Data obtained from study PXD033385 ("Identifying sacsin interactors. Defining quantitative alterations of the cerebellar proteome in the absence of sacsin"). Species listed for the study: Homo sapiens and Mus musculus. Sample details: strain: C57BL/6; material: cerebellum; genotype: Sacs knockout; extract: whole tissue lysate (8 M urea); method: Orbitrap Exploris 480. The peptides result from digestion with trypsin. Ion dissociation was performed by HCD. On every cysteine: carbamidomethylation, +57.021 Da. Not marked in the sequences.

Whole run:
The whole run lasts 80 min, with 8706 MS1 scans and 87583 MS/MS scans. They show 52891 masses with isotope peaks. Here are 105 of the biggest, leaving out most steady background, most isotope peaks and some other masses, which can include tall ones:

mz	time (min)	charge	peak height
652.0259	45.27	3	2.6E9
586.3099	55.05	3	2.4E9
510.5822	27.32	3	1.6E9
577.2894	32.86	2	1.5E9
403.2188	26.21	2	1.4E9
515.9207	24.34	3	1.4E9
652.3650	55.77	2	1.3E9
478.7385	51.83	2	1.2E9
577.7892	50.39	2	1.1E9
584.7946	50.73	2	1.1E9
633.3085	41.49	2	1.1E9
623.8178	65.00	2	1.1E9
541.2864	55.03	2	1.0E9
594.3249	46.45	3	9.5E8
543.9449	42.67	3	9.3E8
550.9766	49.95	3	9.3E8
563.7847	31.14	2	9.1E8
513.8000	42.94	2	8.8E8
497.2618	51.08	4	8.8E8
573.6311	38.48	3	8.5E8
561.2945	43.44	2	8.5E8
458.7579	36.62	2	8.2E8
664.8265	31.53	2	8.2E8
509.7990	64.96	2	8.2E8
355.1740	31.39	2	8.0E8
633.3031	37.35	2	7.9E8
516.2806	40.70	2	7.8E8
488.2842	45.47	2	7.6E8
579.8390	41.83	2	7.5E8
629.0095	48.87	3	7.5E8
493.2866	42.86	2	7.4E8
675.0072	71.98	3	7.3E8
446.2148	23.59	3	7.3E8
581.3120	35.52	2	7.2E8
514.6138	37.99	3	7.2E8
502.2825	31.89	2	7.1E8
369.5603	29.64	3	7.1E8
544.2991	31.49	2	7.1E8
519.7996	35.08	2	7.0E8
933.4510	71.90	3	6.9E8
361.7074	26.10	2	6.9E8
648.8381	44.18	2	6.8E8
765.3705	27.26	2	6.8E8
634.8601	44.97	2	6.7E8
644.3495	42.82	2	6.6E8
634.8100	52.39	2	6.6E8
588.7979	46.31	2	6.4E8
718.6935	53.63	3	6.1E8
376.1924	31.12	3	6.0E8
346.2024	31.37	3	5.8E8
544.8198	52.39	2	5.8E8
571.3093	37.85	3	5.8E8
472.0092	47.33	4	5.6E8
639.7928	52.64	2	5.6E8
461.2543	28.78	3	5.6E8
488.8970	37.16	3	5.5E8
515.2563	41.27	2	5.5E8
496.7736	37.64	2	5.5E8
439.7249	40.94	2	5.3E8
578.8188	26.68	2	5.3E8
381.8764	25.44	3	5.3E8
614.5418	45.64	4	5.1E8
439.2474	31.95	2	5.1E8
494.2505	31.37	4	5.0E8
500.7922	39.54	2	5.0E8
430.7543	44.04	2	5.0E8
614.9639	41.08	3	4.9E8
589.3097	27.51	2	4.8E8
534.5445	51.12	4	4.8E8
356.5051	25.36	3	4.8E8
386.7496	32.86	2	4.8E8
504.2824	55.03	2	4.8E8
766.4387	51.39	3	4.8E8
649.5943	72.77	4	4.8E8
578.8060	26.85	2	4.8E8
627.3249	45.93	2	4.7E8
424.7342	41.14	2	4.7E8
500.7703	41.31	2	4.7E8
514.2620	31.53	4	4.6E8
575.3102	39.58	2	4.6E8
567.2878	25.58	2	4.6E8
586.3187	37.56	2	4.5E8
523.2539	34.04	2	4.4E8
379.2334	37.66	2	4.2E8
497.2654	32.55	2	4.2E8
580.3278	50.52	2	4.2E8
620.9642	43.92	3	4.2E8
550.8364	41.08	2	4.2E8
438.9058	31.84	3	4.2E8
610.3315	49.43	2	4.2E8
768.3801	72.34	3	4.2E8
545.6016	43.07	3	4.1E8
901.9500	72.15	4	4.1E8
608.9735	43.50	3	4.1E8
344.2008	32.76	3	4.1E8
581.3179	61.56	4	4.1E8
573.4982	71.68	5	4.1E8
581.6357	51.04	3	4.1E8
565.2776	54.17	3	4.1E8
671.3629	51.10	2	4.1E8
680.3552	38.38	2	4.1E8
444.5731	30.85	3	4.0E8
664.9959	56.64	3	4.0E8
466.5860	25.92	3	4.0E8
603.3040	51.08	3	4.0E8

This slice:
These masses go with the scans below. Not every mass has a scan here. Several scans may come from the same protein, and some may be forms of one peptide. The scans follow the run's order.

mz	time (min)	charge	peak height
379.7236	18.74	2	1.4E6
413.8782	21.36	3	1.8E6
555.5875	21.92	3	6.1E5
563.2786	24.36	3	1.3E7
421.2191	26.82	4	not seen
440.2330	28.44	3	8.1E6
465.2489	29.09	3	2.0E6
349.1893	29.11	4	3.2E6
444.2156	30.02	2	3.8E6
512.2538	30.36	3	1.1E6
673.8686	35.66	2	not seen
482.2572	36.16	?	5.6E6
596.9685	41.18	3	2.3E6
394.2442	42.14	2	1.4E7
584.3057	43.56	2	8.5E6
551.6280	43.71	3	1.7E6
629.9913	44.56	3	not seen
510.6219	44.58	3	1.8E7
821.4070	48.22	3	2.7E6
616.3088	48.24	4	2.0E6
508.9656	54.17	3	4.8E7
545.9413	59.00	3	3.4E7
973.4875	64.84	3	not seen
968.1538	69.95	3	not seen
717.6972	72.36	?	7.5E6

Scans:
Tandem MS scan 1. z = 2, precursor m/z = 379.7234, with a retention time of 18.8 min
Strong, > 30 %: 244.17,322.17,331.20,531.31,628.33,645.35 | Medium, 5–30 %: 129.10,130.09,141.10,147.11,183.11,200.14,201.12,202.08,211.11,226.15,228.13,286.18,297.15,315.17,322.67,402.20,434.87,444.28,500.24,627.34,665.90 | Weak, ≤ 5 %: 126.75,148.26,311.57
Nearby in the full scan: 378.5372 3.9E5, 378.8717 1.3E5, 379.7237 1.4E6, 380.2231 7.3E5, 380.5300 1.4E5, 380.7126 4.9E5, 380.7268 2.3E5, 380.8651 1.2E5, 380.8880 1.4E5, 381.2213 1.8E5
ID: INSLSPK
Confidence in the match: 99%
Peaks accounted for: y1-18 (129.10), y1-17 (130.09), y1 (147.11), int SL-18 (183.11), a2 (200.14), int SL (201.12), int NS (202.08), b2-17 (211.11), y2-18 (226.15), b2 (228.13), y2 (244.17), b3-18 (297.15), b3 (315.17), y3 (331.20), int NSLS (402.20), y4 (444.28), y5 (531.31), y6-18 (627.34), y6-17 (628.33), y6 (645.35)

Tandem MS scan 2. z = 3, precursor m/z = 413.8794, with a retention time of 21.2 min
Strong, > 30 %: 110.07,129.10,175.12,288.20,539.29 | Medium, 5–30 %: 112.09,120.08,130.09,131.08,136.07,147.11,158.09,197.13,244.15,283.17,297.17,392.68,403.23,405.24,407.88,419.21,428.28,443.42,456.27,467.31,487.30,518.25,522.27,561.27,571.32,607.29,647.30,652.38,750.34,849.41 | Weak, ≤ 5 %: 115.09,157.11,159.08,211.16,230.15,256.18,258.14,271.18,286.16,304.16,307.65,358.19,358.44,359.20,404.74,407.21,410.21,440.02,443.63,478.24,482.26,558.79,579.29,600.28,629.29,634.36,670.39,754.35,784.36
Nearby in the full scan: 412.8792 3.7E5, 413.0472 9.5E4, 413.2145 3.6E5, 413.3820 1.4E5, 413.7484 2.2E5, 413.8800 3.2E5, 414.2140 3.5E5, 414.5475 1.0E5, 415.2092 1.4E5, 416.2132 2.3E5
ID: RWIHEDVER
Confidence in the match: 99%
Peaks accounted for: H immonium (110.07), R-17 immonium (112.09), y1-18 (157.11), y1-17 (158.09), y1 (175.12), b4^2+ (297.17), y2 (304.16), y6^2+ (392.68), y3 (403.23), precursor-18^3+ (407.88), b6^2+ (419.21), a3 (428.28), b3 (456.27), y4 (518.25), y5-18 (629.29), y5 (647.30), y6 (784.36)

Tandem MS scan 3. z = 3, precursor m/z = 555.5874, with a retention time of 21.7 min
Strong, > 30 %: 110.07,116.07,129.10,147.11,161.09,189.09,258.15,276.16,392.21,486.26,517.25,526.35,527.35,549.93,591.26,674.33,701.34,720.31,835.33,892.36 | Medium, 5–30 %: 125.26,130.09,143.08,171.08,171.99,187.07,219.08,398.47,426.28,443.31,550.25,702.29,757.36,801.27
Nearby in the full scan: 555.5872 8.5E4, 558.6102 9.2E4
ID: STLKEDVGDEGEEEK
Confidence in the match: 99%
Peaks accounted for: y1-18 (129.10), y1-17 (130.09), y1 (147.11), a2 (161.09), b2-18 (171.08), int EG (187.07), b2 (189.09), y2-18 (258.15), y2 (276.16), int LKED (486.26), y5 (591.26), b6 (674.33), y6-18 (702.29), y6 (720.31), y7 (835.33), y8 (892.36)

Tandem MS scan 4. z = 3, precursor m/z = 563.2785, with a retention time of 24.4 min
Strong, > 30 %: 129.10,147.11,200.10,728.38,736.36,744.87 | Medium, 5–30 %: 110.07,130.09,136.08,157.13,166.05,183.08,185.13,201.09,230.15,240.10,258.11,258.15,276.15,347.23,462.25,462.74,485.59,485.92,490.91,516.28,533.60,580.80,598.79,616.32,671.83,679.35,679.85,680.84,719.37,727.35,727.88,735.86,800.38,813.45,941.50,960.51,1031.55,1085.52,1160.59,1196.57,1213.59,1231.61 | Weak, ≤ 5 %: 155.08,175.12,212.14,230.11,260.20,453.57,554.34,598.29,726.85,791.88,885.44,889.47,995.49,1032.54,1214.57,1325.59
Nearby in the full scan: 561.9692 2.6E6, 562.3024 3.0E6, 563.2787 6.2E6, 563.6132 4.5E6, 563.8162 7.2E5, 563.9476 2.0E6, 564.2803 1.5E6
ID: AQQEAEAAQRLSEEK
Confidence in the match: 99%
Peaks accounted for: y1-18 (129.10), y1-17 (130.09), y1 (147.11), b2-17 (183.08), b2 (200.10), int EA (201.09), int QE-28 (230.11), int QE-18 (240.10), int QE (258.11), y2-18 (258.15), y2 (276.15), y9^2+ (516.28), y10^2+ (580.80), y11^2+ (616.32), y12-18^2+ (671.83), y12^2+ (680.84), y13-18^2+ (735.86), y13-17^2+ (736.36), y13^2+ (744.87), y14-17^2+ (800.38), y7 (889.47), y8 (960.51), y9 (1031.55), y10 (1160.59), y11 (1231.61)

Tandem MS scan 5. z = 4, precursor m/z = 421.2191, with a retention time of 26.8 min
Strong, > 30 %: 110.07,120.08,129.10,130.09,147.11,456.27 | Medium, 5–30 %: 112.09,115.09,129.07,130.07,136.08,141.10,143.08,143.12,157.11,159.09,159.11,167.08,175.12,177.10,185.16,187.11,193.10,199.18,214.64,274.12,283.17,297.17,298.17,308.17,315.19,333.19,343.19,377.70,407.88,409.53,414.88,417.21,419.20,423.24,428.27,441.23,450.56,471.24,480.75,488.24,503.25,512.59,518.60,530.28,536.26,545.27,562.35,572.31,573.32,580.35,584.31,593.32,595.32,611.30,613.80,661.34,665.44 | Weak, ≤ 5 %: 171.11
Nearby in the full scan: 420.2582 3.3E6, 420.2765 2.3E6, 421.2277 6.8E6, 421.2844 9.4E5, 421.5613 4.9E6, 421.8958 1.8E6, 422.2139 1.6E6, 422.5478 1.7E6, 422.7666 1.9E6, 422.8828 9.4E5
Against scan 2, the neutral mass is about 442.23 Da heavier. Recurring here: that scan's b3, b4^2+ and b6^2+. Moved by the same mass, divided by the ion's charge: that scan's y6^2+ to 613.80 (y9^2+ here).
ID: RWIHEDVERQWK
Confidence in the match: 99%
Peaks accounted for: H immonium (110.07), R-17 immonium (112.09), y1-18 (129.10), y1-17 (130.09), y1 (147.11), W immonium (159.09), b4^2+ (297.17), a2 (315.19), y2 (333.19), b2 (343.19), b9^3+ (407.88), y9^3+ (409.53), b6^2+ (419.20), y6^2+ (423.24), a3 (428.27), b10^3+ (450.56), b3 (456.27), y7^2+ (480.75), b11^3+ (512.59), y8-18^2+ (536.26), y8^2+ (545.27), b4 (593.32), b9^2+ (611.30), y9^2+ (613.80), y10-18^2+ (661.34)

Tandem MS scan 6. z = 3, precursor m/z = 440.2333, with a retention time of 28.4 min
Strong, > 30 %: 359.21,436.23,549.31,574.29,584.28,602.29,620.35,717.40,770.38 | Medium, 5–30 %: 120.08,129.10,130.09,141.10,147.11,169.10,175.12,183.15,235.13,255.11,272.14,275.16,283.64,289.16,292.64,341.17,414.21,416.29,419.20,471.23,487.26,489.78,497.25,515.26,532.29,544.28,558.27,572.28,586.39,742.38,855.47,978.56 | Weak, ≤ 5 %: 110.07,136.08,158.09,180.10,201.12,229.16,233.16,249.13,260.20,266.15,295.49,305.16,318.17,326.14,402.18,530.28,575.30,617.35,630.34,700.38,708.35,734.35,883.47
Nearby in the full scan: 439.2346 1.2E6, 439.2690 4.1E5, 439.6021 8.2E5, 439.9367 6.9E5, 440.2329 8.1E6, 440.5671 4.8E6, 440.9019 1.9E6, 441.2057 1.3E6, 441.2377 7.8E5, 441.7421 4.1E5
ID: DRAATSPALFNR
Confidence in the match: 99%
Peaks accounted for: F immonium (120.08), int PA-28 (141.10), y1-17 (158.09), int PA (169.10), y1 (175.12), b5-18^2+ (249.13), b2-17 (255.11), b2 (272.14), y4^2+ (275.16), y2 (289.16), b6-18^2+ (292.64), b3-17 (326.14), b7-18^2+ (341.17), y6^2+ (359.21), b4 (414.21), y3-17 (419.20), y3 (436.23), a5 (487.26), b5-18 (497.25), b5 (515.26), y4-17 (532.29), y4 (549.31), a6 (574.29), b6-18 (584.28), b6 (602.29), y5 (620.35), y6-17 (700.38), y6 (717.40), a8 (742.38), b8 (770.38), a9 (855.47), b9 (883.47)

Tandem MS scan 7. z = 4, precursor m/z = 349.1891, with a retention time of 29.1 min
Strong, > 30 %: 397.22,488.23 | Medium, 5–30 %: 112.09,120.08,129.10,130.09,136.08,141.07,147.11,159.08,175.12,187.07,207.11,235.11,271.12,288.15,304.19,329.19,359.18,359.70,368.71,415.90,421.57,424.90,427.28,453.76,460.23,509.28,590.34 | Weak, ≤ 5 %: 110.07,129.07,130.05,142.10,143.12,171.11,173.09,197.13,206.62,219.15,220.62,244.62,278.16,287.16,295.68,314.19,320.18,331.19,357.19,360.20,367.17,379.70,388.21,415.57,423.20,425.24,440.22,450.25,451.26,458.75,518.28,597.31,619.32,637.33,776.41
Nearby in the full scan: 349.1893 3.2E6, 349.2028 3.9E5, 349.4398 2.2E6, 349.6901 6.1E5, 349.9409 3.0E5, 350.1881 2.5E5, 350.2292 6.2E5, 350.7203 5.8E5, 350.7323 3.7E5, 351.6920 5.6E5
ID: MRAELGEYIRR
Confidence in the match: 99%
Peaks accounted for: R-17 immonium (112.09), Y immonium (136.08), int LG-28 (143.12), int GE-28 (159.08), int LG (171.11), y1 (175.12), int GE (187.07), b4^2+ (244.62), b2-17 (271.12), b2 (288.15), y4-17^2+ (295.68), y4^2+ (304.19), y2-17 (314.19), a3 (331.19), int RAE (357.19), b3 (359.18), y5-18^2+ (359.70), y5-17^2+ (360.20), y5^2+ (368.71), y6-18^2+ (388.21), y6^2+ (397.22), y10^3+ (421.57), y3-17 (427.28), y7^2+ (453.76), a4 (460.23), b4 (488.23), y8-18^2+ (509.28), y8^2+ (518.28), y4-17 (590.34), y6-17 (776.41)

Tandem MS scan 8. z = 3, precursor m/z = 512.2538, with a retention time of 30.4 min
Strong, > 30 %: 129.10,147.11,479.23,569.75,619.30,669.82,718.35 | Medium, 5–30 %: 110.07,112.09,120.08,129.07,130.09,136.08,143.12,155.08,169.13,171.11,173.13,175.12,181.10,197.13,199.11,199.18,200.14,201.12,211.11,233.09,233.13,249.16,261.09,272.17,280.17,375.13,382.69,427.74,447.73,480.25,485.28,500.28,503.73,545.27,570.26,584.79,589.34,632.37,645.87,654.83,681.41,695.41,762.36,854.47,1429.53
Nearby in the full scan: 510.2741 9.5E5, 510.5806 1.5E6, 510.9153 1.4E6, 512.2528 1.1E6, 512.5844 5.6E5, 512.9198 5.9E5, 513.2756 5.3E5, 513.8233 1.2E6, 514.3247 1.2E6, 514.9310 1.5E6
ID: VPTVCVDMSTNRR
Confidence in the match: 98%
Peaks accounted for: R-17 immonium (112.09), a2 (169.13), y1 (175.12), b2 (197.13), b3-18 (280.17), y6^2+ (382.69), y12^3+ (479.23), y9^2+ (569.75), y10^2+ (619.30), y11^2+ (669.82), y12^2+ (718.35)

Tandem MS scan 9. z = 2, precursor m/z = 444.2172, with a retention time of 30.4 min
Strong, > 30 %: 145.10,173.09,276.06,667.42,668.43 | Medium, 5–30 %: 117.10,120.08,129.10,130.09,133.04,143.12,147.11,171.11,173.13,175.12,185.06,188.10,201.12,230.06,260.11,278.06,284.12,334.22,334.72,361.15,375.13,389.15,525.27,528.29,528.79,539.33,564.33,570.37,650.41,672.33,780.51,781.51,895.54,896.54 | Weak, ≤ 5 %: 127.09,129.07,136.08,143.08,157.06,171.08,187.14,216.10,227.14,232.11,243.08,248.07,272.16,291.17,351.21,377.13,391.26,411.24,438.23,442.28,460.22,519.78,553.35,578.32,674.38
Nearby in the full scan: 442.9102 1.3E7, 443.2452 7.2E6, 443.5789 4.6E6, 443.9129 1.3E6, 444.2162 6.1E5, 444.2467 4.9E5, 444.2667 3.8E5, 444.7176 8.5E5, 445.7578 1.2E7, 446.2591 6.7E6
ID: NTFSFGSK
Confidence in the match: 90%
Peaks accounted for: F immonium (120.08), y1-18 (129.10), y1-17 (130.09), y1 (147.11), a2 (188.10), b2 (216.10), y3 (291.17), y4 (438.23), y5 (525.27), y6 (672.33)
Probable co-eluting peptide: TAVCDIPPRGLK, charge 3, m/z 442.91; its peaks: b2 (173.09), b3 (272.16), y5 (570.37), y6 (667.42), y7 (780.51), y8 (895.54)

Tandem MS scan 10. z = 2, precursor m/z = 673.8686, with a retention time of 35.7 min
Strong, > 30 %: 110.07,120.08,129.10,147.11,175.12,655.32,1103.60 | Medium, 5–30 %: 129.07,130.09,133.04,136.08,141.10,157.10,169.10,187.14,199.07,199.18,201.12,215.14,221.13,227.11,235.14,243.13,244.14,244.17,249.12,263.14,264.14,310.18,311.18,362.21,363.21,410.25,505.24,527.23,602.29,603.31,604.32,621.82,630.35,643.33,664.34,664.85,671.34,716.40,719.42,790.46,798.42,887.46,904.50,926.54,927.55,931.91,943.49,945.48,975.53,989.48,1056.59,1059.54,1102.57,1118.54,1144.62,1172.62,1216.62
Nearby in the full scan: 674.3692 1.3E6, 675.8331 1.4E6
ID: SRQANAGLFNLR
Confidence in the match: 99%
Peaks accounted for: F immonium (120.08), y1 (175.12), b2-17 (227.11), b2 (244.14), y11^2+ (630.35), precursor-18^2+ (664.85), y6 (719.42), y7 (790.46), b8 (798.42), y8-17 (887.46), y8 (904.50), b9 (945.48), y9 (975.53), b10 (1059.54), y10 (1103.60), a11 (1144.62), b11 (1172.62)

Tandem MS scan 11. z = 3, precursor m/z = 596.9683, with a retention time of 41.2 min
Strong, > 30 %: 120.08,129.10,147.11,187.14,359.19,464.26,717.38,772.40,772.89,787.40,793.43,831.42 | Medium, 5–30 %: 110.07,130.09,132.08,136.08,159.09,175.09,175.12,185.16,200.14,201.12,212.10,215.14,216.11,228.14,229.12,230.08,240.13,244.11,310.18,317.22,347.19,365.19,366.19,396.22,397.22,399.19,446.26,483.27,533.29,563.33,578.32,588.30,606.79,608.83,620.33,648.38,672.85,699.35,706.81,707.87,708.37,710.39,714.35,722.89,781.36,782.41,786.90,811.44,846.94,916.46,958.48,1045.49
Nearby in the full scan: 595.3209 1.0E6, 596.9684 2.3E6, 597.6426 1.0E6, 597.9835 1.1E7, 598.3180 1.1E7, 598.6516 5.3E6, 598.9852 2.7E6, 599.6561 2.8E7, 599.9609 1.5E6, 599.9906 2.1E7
ID: NLHVVFTM(ox)NPSSEGLK
Confidence in the match: 99%
Peaks accounted for: H immonium (110.07), F immonium (120.08), y1-18 (129.10), y1-17 (130.09), y1 (147.11), a2 (200.14), int NP (212.10), b2 (228.14), y3 (317.22), b3-18 (347.19), y7^2+ (359.19), b3 (365.19), b7-18^2+ (397.22), y4 (446.26), b4 (464.26), int HVVF (483.27), y5 (533.29), b5 (563.33), y6 (620.33), b6 (710.39), y7 (717.38), b7-18 (793.43), b7 (811.44), y8 (831.42), b8 (958.48)

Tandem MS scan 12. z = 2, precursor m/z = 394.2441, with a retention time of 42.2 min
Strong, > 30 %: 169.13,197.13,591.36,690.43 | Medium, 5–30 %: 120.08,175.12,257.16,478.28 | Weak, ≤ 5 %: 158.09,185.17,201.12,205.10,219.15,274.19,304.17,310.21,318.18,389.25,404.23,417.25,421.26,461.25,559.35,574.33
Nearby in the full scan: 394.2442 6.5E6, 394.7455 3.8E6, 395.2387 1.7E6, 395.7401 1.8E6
ID: PVLGFVR
Confidence in the match: 99%
Peaks accounted for: F immonium (120.08), y1-17 (158.09), a2 (169.13), y1 (175.12), b2 (197.13), int GF (205.10), y2-17 (257.16), y2 (274.19), int GFV (304.17), b3 (310.21), int LGF (318.18), y3-17 (404.23), int VLGF (417.25), y3 (421.26), y4-17 (461.25), y4 (478.28), y5-17 (574.33), y5 (591.36), y6 (690.43)

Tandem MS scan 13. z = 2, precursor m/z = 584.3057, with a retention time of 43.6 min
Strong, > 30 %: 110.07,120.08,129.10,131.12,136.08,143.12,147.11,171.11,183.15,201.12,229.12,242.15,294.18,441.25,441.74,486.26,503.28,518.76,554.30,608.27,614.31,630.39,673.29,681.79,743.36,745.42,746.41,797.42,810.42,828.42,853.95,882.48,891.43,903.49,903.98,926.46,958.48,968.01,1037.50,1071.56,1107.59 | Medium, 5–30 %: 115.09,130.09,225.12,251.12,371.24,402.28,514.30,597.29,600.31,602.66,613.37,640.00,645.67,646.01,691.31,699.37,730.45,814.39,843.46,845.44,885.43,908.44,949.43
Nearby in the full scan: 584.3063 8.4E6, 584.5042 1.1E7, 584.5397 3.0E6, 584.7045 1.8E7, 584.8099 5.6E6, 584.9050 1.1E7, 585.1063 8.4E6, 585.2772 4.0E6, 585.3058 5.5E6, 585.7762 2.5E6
ID: LQEQEVFFK
Confidence in the match: 99%
Peaks accounted for: F immonium (120.08), y1-18 (129.10), y1-17 (130.09), y1 (147.11), b2-17 (225.12), b2 (242.15), y2 (294.18), y3 (441.25), y8-18^2+ (518.76), y6 (797.42), y7-18 (908.44), y7 (926.46), y8-17 (1037.50)

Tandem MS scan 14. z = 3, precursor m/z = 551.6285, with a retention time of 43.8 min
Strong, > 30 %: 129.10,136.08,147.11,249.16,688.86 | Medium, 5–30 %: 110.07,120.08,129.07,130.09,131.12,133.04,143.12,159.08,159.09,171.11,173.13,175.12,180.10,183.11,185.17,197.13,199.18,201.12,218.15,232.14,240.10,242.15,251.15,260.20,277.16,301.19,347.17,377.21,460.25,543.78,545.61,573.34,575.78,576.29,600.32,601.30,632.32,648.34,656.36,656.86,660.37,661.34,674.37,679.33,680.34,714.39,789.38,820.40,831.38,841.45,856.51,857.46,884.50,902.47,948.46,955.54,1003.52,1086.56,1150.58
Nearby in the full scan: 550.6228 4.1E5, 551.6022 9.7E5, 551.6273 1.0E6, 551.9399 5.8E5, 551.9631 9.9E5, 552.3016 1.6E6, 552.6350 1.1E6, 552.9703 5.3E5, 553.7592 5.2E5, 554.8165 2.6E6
ID: YIILM(ox)TLQDRNEK
Confidence in the match: 98%
Peaks accounted for: y1-18 (129.10), y1-17 (130.09), Y immonium (136.08), y1 (147.11), a2 (249.16), b2 (277.16), y9-64^2+ (543.78), y9^2+ (575.78), y10-64^2+ (600.32), y10^2+ (632.32), y11-64^2+ (656.86), y11^2+ (688.86), y6 (789.38), y7 (902.47), y8 (1003.52), y9-64 (1086.56)

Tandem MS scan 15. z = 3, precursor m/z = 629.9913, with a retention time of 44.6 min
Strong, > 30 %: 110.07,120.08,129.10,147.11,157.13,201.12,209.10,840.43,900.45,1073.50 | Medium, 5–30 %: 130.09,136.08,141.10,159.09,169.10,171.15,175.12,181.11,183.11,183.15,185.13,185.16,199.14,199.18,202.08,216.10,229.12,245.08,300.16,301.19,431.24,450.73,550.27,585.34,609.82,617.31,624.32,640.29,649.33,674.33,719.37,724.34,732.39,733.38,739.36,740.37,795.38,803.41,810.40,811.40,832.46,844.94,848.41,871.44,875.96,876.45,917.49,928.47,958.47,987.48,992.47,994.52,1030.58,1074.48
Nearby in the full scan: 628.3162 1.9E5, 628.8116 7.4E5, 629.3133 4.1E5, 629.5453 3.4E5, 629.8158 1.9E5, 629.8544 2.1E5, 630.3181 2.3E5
ID: HATLWDAVGHRPVWDK
Confidence in the match: 90%
Peaks accounted for: H immonium (110.07), y1-18 (129.10), y1-17 (130.09), y1 (147.11), W immonium (159.09), a2 (181.11), b2 (209.10), y3-17^2+ (216.10), precursor-17^3+ (624.32), b6 (724.34), y12^2+ (733.38), b7 (795.38), y14^2+ (840.43), b15^2+ (871.44), y15^2+ (875.96), y8 (994.52)
Probable co-eluting peptide: ALDFAVSEYNK, charge 2, m/z 628.81; its peaks: b2 (185.13), b3 (300.16), y5 (640.29), y6 (739.36), y7 (810.40)

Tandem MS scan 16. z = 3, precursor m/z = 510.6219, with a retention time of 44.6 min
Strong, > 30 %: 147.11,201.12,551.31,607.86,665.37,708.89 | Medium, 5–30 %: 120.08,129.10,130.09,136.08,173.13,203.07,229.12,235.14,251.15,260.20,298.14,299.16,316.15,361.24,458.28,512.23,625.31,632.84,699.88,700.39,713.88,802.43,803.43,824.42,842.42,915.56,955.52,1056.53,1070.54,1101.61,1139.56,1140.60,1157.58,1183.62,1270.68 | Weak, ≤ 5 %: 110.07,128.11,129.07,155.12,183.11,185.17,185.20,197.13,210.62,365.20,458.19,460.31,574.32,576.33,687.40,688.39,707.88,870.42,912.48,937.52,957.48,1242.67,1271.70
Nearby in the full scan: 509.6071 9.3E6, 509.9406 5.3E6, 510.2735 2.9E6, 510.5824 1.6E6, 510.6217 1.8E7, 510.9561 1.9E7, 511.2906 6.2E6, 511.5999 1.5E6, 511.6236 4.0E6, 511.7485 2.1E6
ID: LSDIGEGIREVTIK
Confidence in the match: 99%
Peaks accounted for: y1-18 (129.10), y1-17 (130.09), y1 (147.11), a2 (173.13), b2-18 (183.11), b2 (201.12), int SD (203.07), int DI (229.12), y2 (260.20), b3-18 (298.14), b3 (316.15), y3 (361.24), y8^2+ (458.28), y4 (460.31), y10^2+ (551.31), y11^2+ (607.86), y12^2+ (665.37), y13-18^2+ (699.88), y13-18^2+ isotope (700.39), y13^2+ (708.89), y8 (915.56), b10 (1070.54), y10 (1101.61)

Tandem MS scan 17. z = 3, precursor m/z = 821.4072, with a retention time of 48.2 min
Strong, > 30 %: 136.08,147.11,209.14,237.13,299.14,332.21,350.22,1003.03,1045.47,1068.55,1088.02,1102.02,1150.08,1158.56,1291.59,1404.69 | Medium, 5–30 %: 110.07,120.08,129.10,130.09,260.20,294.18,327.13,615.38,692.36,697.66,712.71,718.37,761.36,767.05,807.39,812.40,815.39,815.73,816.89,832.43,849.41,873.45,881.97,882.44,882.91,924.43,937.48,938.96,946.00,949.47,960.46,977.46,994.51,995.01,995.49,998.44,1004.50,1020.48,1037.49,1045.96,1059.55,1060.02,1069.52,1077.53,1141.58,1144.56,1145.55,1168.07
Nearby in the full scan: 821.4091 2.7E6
ID: YYMNQVEETRYRVDQNLLK
Confidence in the match: 99%
Peaks accounted for: y1-18 (129.10), y1-17 (130.09), Y immonium (136.08), y1 (147.11), y2 (260.20), a2 (299.14), b2 (327.13), y5 (615.38), y18^3+ (767.05), precursor-17^3+ (815.73), y13^2+ (832.43), y14^2+ (881.97), b14^2+ (924.43), y15-17^2+ (937.48), y15^2+ (946.00), y16-17^2+ (994.51), y16-17^2+ isotope (995.01), y16^2+ (1003.03), b16^2+ (1045.47), y17-18^2+ (1059.55), y17-17^2+ (1060.02), y17^2+ (1068.55), b17^2+ (1102.02), y18-17^2+ (1141.58), y18^2+ (1150.08), b18^2+ (1158.56)

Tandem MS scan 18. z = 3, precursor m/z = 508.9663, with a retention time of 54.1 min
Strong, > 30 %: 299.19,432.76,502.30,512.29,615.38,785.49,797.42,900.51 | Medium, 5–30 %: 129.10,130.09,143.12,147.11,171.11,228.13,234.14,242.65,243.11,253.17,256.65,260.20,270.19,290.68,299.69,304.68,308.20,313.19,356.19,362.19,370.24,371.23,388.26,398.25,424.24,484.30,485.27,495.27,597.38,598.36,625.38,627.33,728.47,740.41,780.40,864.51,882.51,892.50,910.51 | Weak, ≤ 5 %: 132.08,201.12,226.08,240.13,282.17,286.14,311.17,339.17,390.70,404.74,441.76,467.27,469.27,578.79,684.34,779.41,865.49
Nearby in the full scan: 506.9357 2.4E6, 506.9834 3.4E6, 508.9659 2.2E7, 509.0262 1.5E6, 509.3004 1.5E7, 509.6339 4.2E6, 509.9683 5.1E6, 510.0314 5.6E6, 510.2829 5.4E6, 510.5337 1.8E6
ID: LRQNLDGLLNQLK
Confidence in the match: 99%
Peaks accounted for: y1-18 (129.10), y1-17 (130.09), int GL-28 (143.12), y1 (147.11), int GL (171.11), int NL (228.13), int QN (243.11), b2-17 (253.17), b4^2+ (256.65), y2 (260.20), b2 (270.19), int LDG (286.14), b5-17^2+ (304.68), y5^2+ (308.20), b5^2+ (313.19), int QNL (356.19), b6-17^2+ (362.19), y3-18 (370.24), y3-17 (371.23), y3 (388.26), b7-17^2+ (390.70), b3 (398.25), y8-18^2+ (441.76), a4 (484.30), y4-17 (485.27), b4-17 (495.27), y4 (502.30), b4 (512.29), a5 (597.38), y5-17 (598.36), y5 (615.38), b5 (625.38), y6 (728.47), b6 (740.41), b7-18 (779.41), b7-17 (780.40), y7 (785.49), b7 (797.42), y8-18 (882.51), b8-18 (892.50), y8 (900.51), b8 (910.51)

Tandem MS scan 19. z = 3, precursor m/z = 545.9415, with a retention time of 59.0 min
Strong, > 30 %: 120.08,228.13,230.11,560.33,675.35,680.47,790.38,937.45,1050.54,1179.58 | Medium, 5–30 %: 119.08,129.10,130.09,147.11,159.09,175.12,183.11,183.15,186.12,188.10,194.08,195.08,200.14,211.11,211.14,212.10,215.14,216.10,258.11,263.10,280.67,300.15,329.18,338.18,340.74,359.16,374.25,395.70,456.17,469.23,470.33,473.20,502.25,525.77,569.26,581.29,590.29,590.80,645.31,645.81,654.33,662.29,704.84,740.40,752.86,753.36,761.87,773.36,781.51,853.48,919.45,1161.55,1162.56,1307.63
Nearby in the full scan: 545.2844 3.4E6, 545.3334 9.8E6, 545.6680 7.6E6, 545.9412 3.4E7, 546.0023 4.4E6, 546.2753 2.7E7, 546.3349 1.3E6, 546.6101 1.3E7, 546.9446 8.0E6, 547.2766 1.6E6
ID: LNTQEIFDDWARK
Confidence in the match: 99%
Peaks accounted for: F immonium (120.08), y1-18 (129.10), y1-17 (130.09), y1 (147.11), W immonium (159.09), a2 (200.14), b2-17 (211.11), int TQ-18 (212.10), b2 (228.13), int TQ (230.11), int QE (258.11), int FD (263.10), y4^2+ (280.67), b3 (329.18), y5^2+ (338.18), int TQE (359.16), y3 (374.25), y6^2+ (395.70), y7^2+ (469.23), int NTQE (473.20), y8^2+ (525.77), y4 (560.33), y9-18^2+ (581.29), y9^2+ (590.29), y10-17^2+ (645.81), y10^2+ (654.33), y5 (675.35), y11^2+ (704.84), y12-18^2+ (752.86), y12-17^2+ (753.36), y12^2+ (761.87), y6-17 (773.36), y6 (790.38), y7-18 (919.45), y7 (937.45), y8 (1050.54), y9-17 (1162.56), y9 (1179.58), y10 (1307.63)
Probable co-eluting peptide: SQGKPIELTPLPLLK, charge 3, m/z 545.34; its peaks: b2 (216.10), y4 (470.33), y6 (680.47), b7 (740.40), y7 (781.51), b8 (853.48)

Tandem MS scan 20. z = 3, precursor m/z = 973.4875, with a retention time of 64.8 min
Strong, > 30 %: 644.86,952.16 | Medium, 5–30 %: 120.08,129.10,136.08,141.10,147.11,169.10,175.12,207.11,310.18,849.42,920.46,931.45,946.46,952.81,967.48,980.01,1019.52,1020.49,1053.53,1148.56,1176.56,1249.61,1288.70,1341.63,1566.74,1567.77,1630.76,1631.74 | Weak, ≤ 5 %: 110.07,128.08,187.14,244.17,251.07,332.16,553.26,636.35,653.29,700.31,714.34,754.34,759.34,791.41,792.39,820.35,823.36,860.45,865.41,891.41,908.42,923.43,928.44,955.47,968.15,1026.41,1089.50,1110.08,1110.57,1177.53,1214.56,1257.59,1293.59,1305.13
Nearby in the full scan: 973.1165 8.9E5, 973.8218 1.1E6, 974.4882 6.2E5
ID: RFNRYPLIIDPSGQATEFIM(ox)NEYK
Confidence in the match: 90%
Peaks accounted for: F immonium (120.08), y1-18 (129.10), Y immonium (136.08), y1 (147.11), y2 (310.18), y4 (553.26), b10-17^2+ (636.35), b10^2+ (644.86), y5 (700.31), precursor-64^3+ (952.16), precursor-18^3+ (967.48), b17^2+ (980.01), b18^2+ (1053.53), y8 (1089.50), b19^2+ (1110.08), b10 (1288.70), b22^2+ (1305.13), y14-64 (1566.74), y14 (1630.76)

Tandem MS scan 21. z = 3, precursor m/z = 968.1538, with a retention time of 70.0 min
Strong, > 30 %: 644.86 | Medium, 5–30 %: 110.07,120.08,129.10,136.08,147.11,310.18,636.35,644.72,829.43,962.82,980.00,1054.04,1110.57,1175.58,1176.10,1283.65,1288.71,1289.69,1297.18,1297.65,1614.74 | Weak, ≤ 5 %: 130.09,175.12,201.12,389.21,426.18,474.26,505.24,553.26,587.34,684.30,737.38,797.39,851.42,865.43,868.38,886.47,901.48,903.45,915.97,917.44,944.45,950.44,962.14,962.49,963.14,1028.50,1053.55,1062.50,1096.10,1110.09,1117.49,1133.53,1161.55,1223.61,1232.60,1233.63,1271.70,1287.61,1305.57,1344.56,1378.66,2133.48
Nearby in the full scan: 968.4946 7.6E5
Relative to scan 20, the neutral mass is about 16.00 Da lighter. The peaks in common include that scan's b10, b10^2+, b17^2+, b18^2+, b19^2+, y1, y2 and y4. Moved by the same mass: scan 20's y5 to 684.30, y14 to 1614.74.
ID: RFNRYPLIIDPSGQATEFIMNEYK
Confidence in the match: 99%
Peaks accounted for: F immonium (120.08), y1-18 (129.10), y1-17 (130.09), Y immonium (136.08), y1 (147.11), y2 (310.18), b7^2+ (474.26), y4 (553.26), b9^2+ (587.34), b10-17^2+ (636.35), b10^2+ (644.86), y5 (684.30), b5 (737.38), y6 (797.39), b14^2+ (829.43), y7 (944.45), precursor-18^3+ (962.14), precursor-17^3+ (962.49), b17^2+ (980.00), b18^2+ (1053.55), b18^2+ isotope (1054.04), b19^2+ (1110.09), b21-18^2+ (1223.61), b21^2+ (1232.60), b10-17 (1271.70), b10 (1288.71), b23^2+ (1378.66), y14 (1614.74)

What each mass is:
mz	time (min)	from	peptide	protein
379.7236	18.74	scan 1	INSLSPK	Lgi1 (or a close relative)
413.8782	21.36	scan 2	RWIHEDVER	Calu
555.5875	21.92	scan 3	STLKEDVGDEGEEEK	Dync1h1
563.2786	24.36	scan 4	AQQEAEAAQRLSEEK	Tbcb
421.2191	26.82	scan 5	RWIHEDVERQWK	Calu
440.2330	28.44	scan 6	DRAATSPALFNR	Dync1h1
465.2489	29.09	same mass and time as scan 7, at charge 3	MRAELGEYIRR	Dync1h1
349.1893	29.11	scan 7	MRAELGEYIRR	Dync1h1
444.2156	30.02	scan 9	NTFSFGSK	Ranbp2
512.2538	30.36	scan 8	VPTVCVDMSTNRR	Araf
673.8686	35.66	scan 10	SRQANAGLFNLR	Thop1
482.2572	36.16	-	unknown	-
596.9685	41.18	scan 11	NLHVVFTM(ox)NPSSEGLK	Dync1h1
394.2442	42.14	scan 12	PVLGFVR	Slc4a1
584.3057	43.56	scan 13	LQEQEVFFK	Slk
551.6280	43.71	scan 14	YIILM(ox)TLQDRNEK	Me3
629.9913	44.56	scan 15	HATLWDAVGHRPVWDK	Eml1
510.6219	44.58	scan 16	LSDIGEGIREVTIK	Dbt
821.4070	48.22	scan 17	YYMNQVEETRYRVDQNLLK	Thop1
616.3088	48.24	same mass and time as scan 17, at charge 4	YYMNQVEETRYRVDQNLLK	Thop1
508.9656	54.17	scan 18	LRQNLDGLLNQLK	Dync1h1
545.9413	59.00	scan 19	LNTQEIFDDWARK	Dync1h1
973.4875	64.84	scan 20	RFNRYPLIIDPSGQATEFIM(ox)NEYK	Dync1h1
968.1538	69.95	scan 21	RFNRYPLIIDPSGQATEFIMNEYK	Dync1h1
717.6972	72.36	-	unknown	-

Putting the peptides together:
- Scans 2 and 5: 2 peptides of Calumenin (Calu, O35887). These scans cover residues 103-114 of its 315 residues.
- Scans 3, 6, 7, 11, 18, 19, 20 and 21: 7 peptides of Cytoplasmic dynein 1 heavy chain 1 (Dync1h1, Q9JHU4). These scans cover residues 80-94, 691-703, 1357-1369, 2508-2518, 3059-3086 and 3580-3603 of its 4644 residues.
- Scans 10 and 17: 2 peptides of Thimet oligopeptidase (Thop1, Q8C1A5). These scans cover residues 339-357 and 542-553 of its 687 residues.